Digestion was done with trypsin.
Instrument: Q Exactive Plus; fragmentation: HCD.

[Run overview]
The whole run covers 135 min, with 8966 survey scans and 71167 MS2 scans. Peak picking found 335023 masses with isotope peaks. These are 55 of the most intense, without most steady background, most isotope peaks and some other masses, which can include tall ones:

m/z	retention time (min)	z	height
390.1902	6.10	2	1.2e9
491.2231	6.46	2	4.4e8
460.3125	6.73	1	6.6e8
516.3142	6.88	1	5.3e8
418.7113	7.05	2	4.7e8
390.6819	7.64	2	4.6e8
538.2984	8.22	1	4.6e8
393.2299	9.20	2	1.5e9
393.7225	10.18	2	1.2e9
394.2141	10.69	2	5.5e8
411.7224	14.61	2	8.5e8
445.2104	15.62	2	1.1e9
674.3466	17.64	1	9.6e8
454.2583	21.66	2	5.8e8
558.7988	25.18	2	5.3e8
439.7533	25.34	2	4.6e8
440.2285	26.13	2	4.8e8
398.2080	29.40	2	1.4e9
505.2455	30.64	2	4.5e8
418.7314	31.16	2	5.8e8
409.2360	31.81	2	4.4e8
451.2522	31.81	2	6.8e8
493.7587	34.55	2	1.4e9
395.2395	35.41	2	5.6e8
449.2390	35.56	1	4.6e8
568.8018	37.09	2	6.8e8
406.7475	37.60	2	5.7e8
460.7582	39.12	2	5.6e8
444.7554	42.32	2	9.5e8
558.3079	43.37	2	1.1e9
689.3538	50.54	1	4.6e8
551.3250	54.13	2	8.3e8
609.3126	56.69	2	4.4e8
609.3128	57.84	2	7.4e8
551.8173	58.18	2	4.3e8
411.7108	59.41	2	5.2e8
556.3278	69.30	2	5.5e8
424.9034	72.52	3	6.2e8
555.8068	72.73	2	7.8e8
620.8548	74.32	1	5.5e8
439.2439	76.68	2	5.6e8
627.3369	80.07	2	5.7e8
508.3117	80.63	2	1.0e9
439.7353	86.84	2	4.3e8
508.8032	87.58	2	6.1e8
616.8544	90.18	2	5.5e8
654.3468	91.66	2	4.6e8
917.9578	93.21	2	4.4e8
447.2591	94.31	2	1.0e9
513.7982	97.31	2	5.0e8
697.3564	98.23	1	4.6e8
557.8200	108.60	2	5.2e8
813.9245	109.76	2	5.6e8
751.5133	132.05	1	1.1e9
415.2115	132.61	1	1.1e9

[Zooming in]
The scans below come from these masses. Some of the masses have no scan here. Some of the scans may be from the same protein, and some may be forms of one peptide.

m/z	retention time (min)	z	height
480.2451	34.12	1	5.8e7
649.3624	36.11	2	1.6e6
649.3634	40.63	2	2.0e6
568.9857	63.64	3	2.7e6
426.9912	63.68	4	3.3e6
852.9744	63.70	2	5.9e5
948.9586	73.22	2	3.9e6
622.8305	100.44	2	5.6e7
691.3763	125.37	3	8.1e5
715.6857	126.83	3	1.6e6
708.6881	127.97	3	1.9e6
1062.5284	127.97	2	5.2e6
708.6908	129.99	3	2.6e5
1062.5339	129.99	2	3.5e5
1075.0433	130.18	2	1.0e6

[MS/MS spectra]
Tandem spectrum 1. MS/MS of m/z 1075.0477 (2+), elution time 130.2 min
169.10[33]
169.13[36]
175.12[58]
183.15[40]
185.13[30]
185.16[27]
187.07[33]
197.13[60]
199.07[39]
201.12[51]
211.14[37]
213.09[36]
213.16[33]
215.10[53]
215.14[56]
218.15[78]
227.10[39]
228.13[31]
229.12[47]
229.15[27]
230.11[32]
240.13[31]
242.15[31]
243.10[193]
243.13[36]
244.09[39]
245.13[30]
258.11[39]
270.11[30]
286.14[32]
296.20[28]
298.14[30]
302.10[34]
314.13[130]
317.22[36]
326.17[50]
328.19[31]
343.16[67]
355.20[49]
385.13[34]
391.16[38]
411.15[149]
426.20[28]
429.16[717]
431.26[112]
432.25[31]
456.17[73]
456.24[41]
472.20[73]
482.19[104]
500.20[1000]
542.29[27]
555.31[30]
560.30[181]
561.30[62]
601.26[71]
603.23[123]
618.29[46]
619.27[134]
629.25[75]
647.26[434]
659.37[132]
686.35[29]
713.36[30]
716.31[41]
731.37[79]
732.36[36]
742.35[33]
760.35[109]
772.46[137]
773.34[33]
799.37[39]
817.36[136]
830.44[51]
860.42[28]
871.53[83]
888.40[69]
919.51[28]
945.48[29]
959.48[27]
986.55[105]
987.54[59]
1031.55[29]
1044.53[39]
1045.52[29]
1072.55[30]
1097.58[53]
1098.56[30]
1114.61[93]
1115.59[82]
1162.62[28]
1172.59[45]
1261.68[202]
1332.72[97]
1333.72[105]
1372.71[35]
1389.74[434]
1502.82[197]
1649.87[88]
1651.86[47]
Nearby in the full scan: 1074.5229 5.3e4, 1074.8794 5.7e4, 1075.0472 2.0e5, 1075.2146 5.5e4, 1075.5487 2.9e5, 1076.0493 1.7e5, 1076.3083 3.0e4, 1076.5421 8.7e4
Identified fragments: 218.15 y2 +AK; 317.22 y3 +V; 431.26 y4 +N; 560.30 y5 +E; 659.37 y6 +V; 772.46 y7 +L; 871.53 y8 +V; 986.55 y9 +D; 1114.61 y10 +Q; 1261.68 y11 +F; 1332.72 y12 +A; 1389.74 y13 +G; 1502.82 y14 +L; 1649.87 y15 +F; 243.10 b2 +(+26.02)-TD; 314.13 b3 +A; 429.16 b4 +D; 500.20 b5 +A; 647.26 b6 +F; 760.35 b7 +L; 817.36 b8 +G; 888.40 b9 +A; 201.12 y2-17; 542.29 y5-18; 1097.58 y10-17; 1372.71 y13-17; 945.48 y18-17^2; 411.15 b4-18; 482.19 b5-18; 742.35 b7-18; 215.10 a2; 286.14 a3; 472.20 a5; 619.27 a6; 860.42 a9; 185.16 int(VL-28); 187.07 int(DA); 213.16 int(VL); 229.12 int(VE); 242.15 int(LGA); 244.09 int(QD); 258.11 int(ADA); 302.10 int(DAD); 328.19 int(DVL); 343.16 int(QDV); 391.16 int(FQD); 456.24 int(QDVL); 1333.72 y12 13C
Rank 1: (+26.02)-TDADAFLGAFQDVLVENVAK, 90%

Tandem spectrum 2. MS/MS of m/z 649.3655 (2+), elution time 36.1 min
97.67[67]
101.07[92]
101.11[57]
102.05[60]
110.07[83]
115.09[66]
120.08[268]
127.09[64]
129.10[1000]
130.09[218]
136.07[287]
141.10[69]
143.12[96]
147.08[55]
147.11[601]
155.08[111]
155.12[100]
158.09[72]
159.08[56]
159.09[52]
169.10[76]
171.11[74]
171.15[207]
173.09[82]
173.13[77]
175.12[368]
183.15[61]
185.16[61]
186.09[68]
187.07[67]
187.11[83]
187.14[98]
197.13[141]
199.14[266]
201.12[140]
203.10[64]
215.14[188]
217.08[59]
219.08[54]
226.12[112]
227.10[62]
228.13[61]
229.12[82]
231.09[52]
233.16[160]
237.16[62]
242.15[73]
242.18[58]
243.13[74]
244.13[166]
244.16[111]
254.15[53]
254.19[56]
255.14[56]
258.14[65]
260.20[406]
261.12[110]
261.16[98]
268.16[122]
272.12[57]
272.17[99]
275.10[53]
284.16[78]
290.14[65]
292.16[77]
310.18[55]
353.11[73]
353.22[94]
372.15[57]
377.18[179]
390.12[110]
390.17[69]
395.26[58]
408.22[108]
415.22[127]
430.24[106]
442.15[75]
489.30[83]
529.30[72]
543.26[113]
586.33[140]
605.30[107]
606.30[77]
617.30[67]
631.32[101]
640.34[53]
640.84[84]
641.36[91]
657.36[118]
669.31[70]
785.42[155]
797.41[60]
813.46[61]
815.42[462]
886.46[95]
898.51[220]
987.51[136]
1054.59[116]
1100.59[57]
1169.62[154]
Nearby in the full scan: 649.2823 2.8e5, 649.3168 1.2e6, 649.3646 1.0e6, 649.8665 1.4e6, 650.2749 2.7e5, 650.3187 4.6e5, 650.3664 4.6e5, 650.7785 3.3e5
Identified fragments: 175.12 y1 +R; 272.17 y2 +P; 430.24 y4 +GT; 529.30 y5 +V; 657.36 y6 +Q; 785.42 y7 +Q; 898.51 y8 +L; 1054.59 y10 +GV; 1169.62 y11 +D; 244.13 b2 +KD; 641.36 b6; 158.09 y1-17; 255.14 y2-17; 640.34 y6-17; 226.12 b2-18; 227.10 b2-17; 101.11 a1; 640.84 precursor-17^2; 101.07 Imm-Q
Rank 1: KDGVLQQVGTPR, 99%

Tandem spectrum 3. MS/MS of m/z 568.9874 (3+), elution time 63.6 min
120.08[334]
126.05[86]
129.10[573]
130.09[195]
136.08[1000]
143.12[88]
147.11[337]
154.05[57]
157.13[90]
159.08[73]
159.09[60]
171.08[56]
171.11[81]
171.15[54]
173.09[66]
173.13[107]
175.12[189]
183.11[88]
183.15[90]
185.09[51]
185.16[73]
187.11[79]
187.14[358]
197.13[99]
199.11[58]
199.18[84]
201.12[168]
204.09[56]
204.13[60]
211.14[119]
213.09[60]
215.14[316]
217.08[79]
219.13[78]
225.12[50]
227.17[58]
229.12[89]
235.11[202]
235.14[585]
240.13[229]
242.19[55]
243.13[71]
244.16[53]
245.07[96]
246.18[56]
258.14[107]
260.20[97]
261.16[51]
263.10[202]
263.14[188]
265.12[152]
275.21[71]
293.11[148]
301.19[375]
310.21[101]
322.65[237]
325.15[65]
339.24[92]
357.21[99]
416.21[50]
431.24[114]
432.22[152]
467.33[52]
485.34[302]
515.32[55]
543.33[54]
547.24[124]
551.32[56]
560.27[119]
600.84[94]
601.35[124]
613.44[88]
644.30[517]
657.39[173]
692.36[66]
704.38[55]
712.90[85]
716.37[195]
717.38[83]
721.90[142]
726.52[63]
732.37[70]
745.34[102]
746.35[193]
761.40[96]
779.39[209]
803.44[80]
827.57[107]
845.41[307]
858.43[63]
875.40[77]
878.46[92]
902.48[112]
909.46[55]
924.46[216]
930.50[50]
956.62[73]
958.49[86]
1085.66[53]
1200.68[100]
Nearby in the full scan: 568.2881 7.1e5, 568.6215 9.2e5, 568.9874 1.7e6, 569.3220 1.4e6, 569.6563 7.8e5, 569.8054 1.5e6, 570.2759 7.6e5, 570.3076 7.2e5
Identified fragments: 147.11 y1 +K; 275.21 y2 +K; 485.34 y4 +PL; 613.44 y5 +K; 726.52 y6 +L; 827.57 y7 +T; 956.62 y8 +E; 1085.66 y9 +E; 543.33 y9^2; 1200.68 y10 +D; 600.84 y10^2; 657.39 y11^2 +L; 721.90 y12^2 +E; 803.44 y13^2 +Y; 263.14 b2 +VY; 129.10 y1-18; 130.09 y1-17; 467.33 y4-18; 712.90 y12-18^2; 235.14 a2; 339.24 int(LKP); 136.08 Imm-Y; 601.35 y10^2 13C
Rank 1: VYELDEETLKPLKK, 99%

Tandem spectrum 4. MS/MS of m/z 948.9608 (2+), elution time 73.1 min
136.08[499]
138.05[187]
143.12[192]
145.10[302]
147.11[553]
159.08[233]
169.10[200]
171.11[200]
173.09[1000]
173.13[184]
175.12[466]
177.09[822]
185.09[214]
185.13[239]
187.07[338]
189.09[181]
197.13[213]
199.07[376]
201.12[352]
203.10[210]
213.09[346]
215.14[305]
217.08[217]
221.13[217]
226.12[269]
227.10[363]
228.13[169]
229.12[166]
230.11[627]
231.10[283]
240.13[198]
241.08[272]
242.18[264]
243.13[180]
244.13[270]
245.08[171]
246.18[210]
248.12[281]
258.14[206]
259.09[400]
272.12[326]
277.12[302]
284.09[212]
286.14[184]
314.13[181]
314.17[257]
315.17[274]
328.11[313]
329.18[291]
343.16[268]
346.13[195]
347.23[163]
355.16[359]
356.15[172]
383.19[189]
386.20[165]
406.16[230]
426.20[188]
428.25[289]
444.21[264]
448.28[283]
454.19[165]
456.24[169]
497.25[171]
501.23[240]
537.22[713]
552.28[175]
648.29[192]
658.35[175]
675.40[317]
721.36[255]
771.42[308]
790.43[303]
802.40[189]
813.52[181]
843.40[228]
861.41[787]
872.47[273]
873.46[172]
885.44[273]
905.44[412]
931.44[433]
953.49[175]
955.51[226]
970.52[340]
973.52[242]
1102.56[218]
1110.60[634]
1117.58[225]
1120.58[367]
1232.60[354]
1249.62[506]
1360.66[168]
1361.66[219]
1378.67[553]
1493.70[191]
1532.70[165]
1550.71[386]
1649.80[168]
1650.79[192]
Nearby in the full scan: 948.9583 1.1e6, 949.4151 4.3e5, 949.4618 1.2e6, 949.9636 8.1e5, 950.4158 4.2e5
Identified fragments: 177.09 y2 +TG; 248.12 y3 +A; 648.29 y7; 242.18 b2 +IK; 428.25 b4 +EG; 771.42 b7 +LTE; 872.47 b8 +T; 973.52 b9 +T; 1120.58 b10 +F; 1249.62 b11 +E; 1378.67 b12 +E; 1493.70 b13 +D; 1550.71 b14 +G; 1649.80 b15 +V; 159.08 y2-18; 230.11 y3-18; 329.18 y4-18; 386.20 y5-18; 501.23 y6-18; 955.51 b9-18; 1102.56 b10-18; 552.28 b10-17^2; 1232.60 b11-17; 1360.66 b12-18; 1361.66 b12-17; 1532.70 b14-18; 228.13 int(GVA); 272.12 int(DGV); 315.17 int(KEG); 343.16 int(DGVA); 406.16 int(FEE)
Rank 1: IKEGLTETTFEEDGVATG, 99%

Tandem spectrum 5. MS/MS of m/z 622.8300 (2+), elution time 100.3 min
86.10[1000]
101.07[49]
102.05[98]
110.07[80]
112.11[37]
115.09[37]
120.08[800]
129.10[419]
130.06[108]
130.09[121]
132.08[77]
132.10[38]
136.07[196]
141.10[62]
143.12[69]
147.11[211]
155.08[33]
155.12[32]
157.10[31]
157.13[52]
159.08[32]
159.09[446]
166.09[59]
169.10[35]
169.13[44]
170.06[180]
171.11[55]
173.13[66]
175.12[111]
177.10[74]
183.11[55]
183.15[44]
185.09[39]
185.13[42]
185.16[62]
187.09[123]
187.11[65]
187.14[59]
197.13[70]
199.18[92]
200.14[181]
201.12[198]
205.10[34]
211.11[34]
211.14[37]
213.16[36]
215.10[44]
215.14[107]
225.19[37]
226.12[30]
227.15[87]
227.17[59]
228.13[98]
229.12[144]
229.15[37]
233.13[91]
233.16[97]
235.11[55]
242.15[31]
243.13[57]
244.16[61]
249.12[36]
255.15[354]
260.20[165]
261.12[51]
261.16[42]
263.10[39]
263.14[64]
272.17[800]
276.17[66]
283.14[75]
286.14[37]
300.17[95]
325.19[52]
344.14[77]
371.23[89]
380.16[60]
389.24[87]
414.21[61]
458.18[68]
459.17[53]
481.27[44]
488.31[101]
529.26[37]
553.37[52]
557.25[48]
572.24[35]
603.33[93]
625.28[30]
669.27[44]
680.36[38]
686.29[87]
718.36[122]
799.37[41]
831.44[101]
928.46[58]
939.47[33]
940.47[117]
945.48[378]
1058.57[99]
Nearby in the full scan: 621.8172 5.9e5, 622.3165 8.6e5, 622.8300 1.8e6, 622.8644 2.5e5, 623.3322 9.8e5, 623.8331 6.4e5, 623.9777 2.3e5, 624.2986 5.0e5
Identified fragments: 147.11 y1 +K; 260.20 y2 +I; 389.24 y3 +E; 488.31 y4 +V; 603.33 y5 +D; 718.36 y6 +D; 831.44 y7 +L; 945.48 y8 +N; 1058.57 y9 +I; 300.17 b2 +WI; 414.21 b3 +N; 129.10 y1-18; 130.09 y1-17; 371.23 y3-18; 928.46 y8-17; 272.17 a2; 344.14 int(LDD); 458.18 int(NLDD); 459.17 int(DDVE); 86.10 Imm-L/I; 102.05 Imm-E; 159.09 Imm-W
Rank 1: WINLDDVEIK, 99%

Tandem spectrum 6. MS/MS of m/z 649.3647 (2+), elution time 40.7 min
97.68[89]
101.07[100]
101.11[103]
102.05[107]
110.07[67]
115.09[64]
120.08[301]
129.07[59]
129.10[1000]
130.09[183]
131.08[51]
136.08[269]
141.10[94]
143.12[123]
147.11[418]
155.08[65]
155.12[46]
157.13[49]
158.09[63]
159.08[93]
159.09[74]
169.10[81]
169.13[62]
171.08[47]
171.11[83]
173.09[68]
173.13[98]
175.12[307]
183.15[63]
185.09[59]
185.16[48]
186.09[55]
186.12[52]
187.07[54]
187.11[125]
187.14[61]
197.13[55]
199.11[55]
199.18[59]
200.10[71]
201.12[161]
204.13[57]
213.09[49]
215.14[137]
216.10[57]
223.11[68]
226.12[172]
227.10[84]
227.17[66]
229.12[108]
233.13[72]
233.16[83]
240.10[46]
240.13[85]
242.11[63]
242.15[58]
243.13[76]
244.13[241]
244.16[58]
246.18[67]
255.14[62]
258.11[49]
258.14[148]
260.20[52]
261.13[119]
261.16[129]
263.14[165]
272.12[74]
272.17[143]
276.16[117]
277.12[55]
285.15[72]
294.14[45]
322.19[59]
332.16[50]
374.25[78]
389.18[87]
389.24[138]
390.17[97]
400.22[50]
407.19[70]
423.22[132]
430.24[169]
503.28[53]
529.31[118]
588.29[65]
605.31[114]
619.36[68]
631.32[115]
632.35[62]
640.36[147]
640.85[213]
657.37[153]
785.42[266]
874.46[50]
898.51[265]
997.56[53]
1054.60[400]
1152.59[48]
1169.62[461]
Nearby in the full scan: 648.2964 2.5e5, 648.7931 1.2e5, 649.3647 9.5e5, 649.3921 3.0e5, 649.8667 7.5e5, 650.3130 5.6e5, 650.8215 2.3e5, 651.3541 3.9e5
The same precursor as scan 2, but 5 min later. Recurring here: scan 2's y2, y4, y5, y6, y7, y8, y10 and y11.
Identified fragments: 175.12 y1 +R; 272.17 y2 +P; 430.24 y4 +GT; 529.31 y5 +V; 657.37 y6 +Q; 785.42 y7 +Q; 898.51 y8 +L; 1054.60 y10 +GV; 1169.62 y11 +D; 244.13 b2 +KD; 400.22 b4 +GV; 158.09 y1-17; 255.14 y2-17; 1152.59 y11-17; 226.12 b2-18; 227.10 b2-17; 101.11 a1; 640.36 precursor-18^2; 640.85 precursor-17^2; 240.13 int(VGT-18); 258.14 int(VGT); 272.12 int(DGV); 285.15 int(QVG); 101.07 Imm-Q
Rank 1: KDGVLQQVGTPR, 99%

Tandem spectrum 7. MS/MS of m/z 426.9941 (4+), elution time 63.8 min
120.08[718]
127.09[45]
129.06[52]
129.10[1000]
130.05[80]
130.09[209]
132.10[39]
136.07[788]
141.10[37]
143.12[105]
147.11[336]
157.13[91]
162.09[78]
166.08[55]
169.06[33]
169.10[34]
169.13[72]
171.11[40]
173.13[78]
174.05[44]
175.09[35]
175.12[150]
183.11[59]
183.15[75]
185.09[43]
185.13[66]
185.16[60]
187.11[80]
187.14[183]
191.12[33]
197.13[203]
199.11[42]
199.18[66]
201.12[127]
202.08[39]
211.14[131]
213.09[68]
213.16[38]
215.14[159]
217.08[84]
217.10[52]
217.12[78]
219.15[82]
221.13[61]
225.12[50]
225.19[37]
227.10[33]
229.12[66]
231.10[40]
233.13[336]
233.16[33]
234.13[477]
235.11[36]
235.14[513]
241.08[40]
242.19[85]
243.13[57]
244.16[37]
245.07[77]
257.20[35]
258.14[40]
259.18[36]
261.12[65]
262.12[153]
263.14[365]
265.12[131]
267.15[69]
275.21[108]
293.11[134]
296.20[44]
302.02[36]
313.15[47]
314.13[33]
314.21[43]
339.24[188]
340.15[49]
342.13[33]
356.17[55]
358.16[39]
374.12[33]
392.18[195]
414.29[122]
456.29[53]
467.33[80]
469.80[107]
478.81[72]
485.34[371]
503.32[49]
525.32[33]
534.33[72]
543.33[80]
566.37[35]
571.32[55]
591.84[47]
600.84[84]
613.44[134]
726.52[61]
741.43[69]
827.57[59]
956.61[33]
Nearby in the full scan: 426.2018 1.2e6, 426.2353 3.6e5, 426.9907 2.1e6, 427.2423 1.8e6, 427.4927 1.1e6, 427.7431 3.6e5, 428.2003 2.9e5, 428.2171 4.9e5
The same neutral mass as scan 3, at another charge and at about the same time. The peaks in common include scan 3's y2, y4, y5, y6, y7, y8, y9^2 and y10^2.
Identified fragments: 147.11 y1 +K; 275.21 y2 +K; 485.34 y4 +PL; 613.44 y5 +K; 726.52 y6 +L; 827.57 y7 +T; 414.29 y7^2; 956.61 y8 +E; 478.81 y8^2; 543.33 y9^2 +E; 600.84 y10^2 +D; 263.14 b2 +VY; 392.18 b3 +E; 129.10 y1-18; 130.09 y1-17; 257.20 y2-18; 467.33 y4-18; 469.80 y8-18^2; 591.84 y10-18^2; 235.14 a2; 339.24 int(LKP); 340.15 int(ELD-18); 358.16 int(ELD); 374.12 int(DEE); 136.07 Imm-Y
Rank 1: VYELDEETLKPLKK, 90%

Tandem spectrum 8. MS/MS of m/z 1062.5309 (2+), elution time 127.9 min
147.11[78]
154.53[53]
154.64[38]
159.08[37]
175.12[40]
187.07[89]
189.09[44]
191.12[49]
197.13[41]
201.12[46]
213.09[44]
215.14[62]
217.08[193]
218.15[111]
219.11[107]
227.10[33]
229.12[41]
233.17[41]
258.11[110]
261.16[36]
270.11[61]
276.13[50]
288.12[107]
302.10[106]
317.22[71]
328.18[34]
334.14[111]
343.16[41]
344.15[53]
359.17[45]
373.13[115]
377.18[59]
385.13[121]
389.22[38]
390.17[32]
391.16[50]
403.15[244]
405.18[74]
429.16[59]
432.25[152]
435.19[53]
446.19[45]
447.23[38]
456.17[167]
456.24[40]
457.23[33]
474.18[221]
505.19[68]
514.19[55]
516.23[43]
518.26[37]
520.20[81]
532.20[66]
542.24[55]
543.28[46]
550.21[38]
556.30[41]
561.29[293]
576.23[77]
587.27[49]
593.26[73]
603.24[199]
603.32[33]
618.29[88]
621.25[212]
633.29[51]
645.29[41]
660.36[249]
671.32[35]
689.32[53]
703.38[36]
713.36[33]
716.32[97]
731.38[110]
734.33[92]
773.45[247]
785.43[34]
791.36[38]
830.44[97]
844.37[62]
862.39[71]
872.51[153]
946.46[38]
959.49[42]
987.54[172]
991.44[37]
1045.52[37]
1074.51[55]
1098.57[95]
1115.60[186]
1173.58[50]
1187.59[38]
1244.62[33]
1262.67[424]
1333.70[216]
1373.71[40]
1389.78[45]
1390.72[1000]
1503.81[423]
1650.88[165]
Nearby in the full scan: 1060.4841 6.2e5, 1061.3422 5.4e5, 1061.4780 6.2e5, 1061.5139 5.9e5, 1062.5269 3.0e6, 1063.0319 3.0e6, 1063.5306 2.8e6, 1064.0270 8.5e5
Identified fragments: 147.11 y1 +K; 218.15 y2 +A; 317.22 y3 +V; 432.25 y4 +N(+0.98); 561.29 y5 +E; 660.36 y6 +V; 773.45 y7 +L; 872.51 y8 +V; 987.54 y9 +D; 1115.60 y10 +Q; 1262.67 y11 +F; 1333.70 y12 +A; 1390.72 y13 +G; 1503.81 y14 +L; 1650.88 y15 +F; 217.08 b2 +TD; 288.12 b3 +A; 403.15 b4 +D; 474.18 b5 +A; 621.25 b6 +F; 734.33 b7 +L; 791.36 b8 +G; 862.39 b9 +A; 201.12 y2-17; 543.28 y5-18; 1098.57 y10-17; 1373.71 y13-17; 270.11 b3-18; 385.13 b4-18; 456.17 b5-18; 603.24 b6-18; 716.32 b7-18; 189.09 a2; 446.19 a5; 593.26 a6; 159.08 int(DA-28); 187.07 int(DA); 191.12 int(AF-28); 219.11 int(AF); 229.12 int(VE); 233.17 int(FL-28); 258.11 int(ADA); 261.16 int(FL); 276.13 int(FQ); 302.10 int(DAD); 328.18 int(DVL); 334.14 int(DAF); 343.16 int(QDV); 344.15 int(VEN(+0.98)); 373.13 int(DADA); 389.22 int(AFLG); 391.16 int(FQD); 405.18 int(ADAF); 447.23 int(DAFL); 456.24 int(QDVL); 457.23 int(LVEN(+0.98))
Rank 1: TDADAFLGAFQDVLVEN(+0.98)VAK, 99%

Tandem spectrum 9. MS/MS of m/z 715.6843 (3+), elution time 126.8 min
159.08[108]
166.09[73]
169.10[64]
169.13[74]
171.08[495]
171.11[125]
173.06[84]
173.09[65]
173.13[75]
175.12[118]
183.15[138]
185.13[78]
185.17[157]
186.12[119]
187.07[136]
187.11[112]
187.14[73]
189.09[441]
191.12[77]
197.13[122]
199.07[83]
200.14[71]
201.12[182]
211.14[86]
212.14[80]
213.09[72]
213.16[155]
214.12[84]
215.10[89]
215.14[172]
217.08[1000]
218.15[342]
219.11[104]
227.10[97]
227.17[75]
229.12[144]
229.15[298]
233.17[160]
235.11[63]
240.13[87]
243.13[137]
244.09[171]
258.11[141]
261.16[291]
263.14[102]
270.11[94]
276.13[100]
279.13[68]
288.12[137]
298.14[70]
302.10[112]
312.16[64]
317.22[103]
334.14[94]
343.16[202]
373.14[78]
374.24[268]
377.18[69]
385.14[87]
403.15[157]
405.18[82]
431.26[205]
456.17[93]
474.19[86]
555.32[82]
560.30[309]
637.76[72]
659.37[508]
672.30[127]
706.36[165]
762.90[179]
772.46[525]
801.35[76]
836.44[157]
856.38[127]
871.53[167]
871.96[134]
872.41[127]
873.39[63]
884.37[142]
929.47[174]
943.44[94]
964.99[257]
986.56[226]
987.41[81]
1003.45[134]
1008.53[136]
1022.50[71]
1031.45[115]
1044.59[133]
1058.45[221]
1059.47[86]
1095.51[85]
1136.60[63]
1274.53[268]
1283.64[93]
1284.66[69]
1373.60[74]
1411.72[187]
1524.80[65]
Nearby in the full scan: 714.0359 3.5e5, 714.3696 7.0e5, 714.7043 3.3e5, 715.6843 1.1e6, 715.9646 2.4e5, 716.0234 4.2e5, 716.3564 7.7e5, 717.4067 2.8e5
Against scan 1, this peptide measures about 4.05 Da lighter. The peaks in common include scan 1's y2, y3, y4, y5, y6, y7 and y8.
Identified fragments: 218.15 y2 +AK; 317.22 y3 +V; 431.26 y4 +N; 560.30 y5 +E; 659.37 y6 +V; 772.46 y7 +L; 871.53 y8 +V; 1008.53 y9 +D(+21.98); 1136.60 y10 +Q; 1283.64 y11 +F; 1411.72 y13 +GA; 706.36 y13^2; 1524.80 y14 +L; 762.90 y14^2; 836.44 y15^2 +F; 871.96 y16^2 +A; 929.47 y17^2 +D; 964.99 y18^2 +A; 1022.50 y19^2 +D; 217.08 b2 +TD; 288.12 b3 +A; 403.15 b4 +D; 474.19 b5 +A; 1274.53 b12; 1373.60 b13 +V; 200.14 y2-18; 201.12 y2-17; 199.07 b2-18; 270.11 b3-18; 385.14 b4-18; 456.17 b5-18; 189.09 a2; 159.08 int(DA-28); 171.11 int(LG); 185.17 int(VL-28); 186.12 int(NV-28); 187.07 int(DA); 191.12 int(AF-28); 213.16 int(VL); 214.12 int(NV); 219.11 int(AF); 229.12 int(VE); 233.17 int(FL-28); 244.09 int(EN); 258.11 int(ADA); 261.16 int(FL); 276.13 int(FQ); 302.10 int(DAD); 334.14 int(DAF); 343.16 int(VEN); 373.14 int(DADA); 405.18 int(ADAF)
Rank 1: TDADAFLGAFQDVLVENVAK plus a sodium ion in place of a proton (+21.982 Da), site not determined, 90%

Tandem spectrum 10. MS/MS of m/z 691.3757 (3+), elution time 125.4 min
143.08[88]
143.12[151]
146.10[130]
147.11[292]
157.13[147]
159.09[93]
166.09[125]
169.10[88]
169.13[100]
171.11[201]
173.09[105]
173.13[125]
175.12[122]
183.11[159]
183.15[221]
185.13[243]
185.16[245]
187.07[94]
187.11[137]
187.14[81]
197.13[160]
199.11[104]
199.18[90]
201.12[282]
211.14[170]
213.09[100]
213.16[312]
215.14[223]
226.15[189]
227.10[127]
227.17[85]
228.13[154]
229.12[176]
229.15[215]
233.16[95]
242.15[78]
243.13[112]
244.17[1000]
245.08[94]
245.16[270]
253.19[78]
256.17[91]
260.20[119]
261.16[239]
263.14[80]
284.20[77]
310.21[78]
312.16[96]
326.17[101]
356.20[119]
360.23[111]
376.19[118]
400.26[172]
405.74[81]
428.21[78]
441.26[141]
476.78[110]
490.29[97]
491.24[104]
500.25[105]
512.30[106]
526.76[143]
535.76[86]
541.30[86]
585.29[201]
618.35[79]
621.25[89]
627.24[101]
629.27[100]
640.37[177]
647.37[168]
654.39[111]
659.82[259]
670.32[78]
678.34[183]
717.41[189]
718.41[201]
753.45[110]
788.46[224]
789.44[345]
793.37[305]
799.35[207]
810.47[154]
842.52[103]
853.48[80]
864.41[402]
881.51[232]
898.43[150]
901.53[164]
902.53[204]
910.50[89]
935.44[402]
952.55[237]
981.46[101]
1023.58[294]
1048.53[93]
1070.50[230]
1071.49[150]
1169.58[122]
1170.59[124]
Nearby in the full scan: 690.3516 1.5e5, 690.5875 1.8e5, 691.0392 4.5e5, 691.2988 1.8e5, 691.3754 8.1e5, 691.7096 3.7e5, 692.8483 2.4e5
Identified fragments: 147.11 y1 +K; 244.17 y2 +P; 400.26 y4 +GV; 678.34 y6 +YN(+0.98); 793.37 y7 +D; 864.41 y8 +A; 935.44 y9 +A; 1048.53 y10 +L; 659.82 y14^2; 256.17 b3 +VGV; 428.21 b5 +GD; 640.37 b7 +VL; 753.45 b8 +I; 810.47 b9 +G; 881.51 b10 +A; 952.55 b11 +A; 1023.58 b12 +A; 226.15 y2-18; 242.15 int(IGA); 284.20 int(LIG)
Rank 1: VGVGDVLIGAAALAADYN(+0.98)GVPK picked at isotope +1, 90%

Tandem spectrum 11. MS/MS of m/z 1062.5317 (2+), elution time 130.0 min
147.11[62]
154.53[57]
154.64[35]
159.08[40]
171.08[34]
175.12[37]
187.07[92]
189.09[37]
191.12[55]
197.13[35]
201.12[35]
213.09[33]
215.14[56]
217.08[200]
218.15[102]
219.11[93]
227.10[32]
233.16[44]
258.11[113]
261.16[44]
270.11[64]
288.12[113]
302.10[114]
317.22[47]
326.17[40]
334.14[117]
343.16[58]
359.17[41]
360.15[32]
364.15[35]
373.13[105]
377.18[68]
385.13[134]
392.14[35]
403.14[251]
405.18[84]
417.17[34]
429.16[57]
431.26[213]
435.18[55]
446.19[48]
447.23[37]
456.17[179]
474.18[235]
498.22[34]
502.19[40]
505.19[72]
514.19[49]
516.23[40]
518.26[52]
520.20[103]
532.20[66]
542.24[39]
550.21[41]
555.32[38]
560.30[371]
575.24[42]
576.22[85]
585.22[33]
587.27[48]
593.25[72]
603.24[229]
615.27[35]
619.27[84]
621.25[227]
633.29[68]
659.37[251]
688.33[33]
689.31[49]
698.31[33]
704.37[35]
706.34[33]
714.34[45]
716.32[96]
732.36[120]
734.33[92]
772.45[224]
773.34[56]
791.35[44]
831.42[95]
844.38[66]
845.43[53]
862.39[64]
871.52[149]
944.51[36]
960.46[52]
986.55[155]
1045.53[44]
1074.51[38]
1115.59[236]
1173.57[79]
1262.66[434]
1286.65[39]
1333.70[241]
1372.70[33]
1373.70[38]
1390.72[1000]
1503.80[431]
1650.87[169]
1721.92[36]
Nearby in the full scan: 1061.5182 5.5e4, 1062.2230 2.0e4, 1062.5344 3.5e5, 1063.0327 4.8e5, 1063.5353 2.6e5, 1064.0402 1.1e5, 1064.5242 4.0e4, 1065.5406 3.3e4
Same precursor as scan 8, but 2 min later. A modification may sit on another residue here, which would move the fragments between the two sites. The peaks in common include scan 8's y2, y3, y10, y11, y12, y13, y14 and y15.
Identified fragments: 147.11 y1 +K; 218.15 y2 +A; 317.22 y3 +V; 431.26 y4 +N; 560.30 y5 +E; 659.37 y6 +V; 772.45 y7 +L; 871.52 y8 +V; 986.55 y9 +D; 1115.59 y10 +Q(+0.98); 1262.66 y11 +F; 1333.70 y12 +A; 1390.72 y13 +G; 1503.80 y14 +L; 1650.87 y15 +F; 1721.92 y16 +A; 217.08 b2 +TD; 288.12 b3 +A; 403.14 b4 +D; 474.18 b5 +A; 621.25 b6 +F; 734.33 b7 +L; 791.35 b8 +G; 862.39 b9 +A; 201.12 y2-17; 1372.70 y13-18; 1373.70 y13-17; 270.11 b3-18; 385.13 b4-18; 456.17 b5-18; 603.24 b6-18; 716.32 b7-18; 773.34 b8-18; 844.38 b9-18; 189.09 a2; 446.19 a5; 593.25 a6; 706.34 a7; 159.08 int(DA-28); 187.07 int(DA); 191.12 int(AF-28); 219.11 int(AF); 233.16 int(FL-28); 258.11 int(ADA); 261.16 int(FL); 302.10 int(DAD); 334.14 int(DAF); 343.16 int(VEN); 373.13 int(DADA); 392.14 int(FQ(+0.98)D); 405.18 int(ADAF); 447.23 int(DAFL)
Rank 1: TDADAFLGAFQ(+0.98)DVLVENVAK, 99%

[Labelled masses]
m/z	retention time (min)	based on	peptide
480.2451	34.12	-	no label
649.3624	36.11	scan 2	KDGVLQQVGTPR
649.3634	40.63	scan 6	KDGVLQQVGTPR
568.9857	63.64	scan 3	VYELDEETLKPLKK
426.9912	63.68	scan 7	VYELDEETLKPLKK
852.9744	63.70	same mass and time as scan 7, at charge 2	VYELDEETLKPLKK
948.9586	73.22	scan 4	IKEGLTETTFEEDGVATG
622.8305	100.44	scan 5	WINLDDVEIK
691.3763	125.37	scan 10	VGVGDVLIGAAALAADYN(+0.98)GVPK picked at isotope +1
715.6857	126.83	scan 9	TDADAFLGAFQDVLVENVAK with a sodium ion in place of a proton (+21.982 Da); the site is not settled
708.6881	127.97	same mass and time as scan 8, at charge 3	TDADAFLGAFQDVLVEN(+0.98)VAK
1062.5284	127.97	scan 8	TDADAFLGAFQDVLVEN(+0.98)VAK
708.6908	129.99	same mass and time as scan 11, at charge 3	TDADAFLGAFQ(+0.98)DVLVENVAK
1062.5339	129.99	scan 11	TDADAFLGAFQ(+0.98)DVLVENVAK
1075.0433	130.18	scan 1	(+26.02)-TDADAFLGAFQDVLVENVAK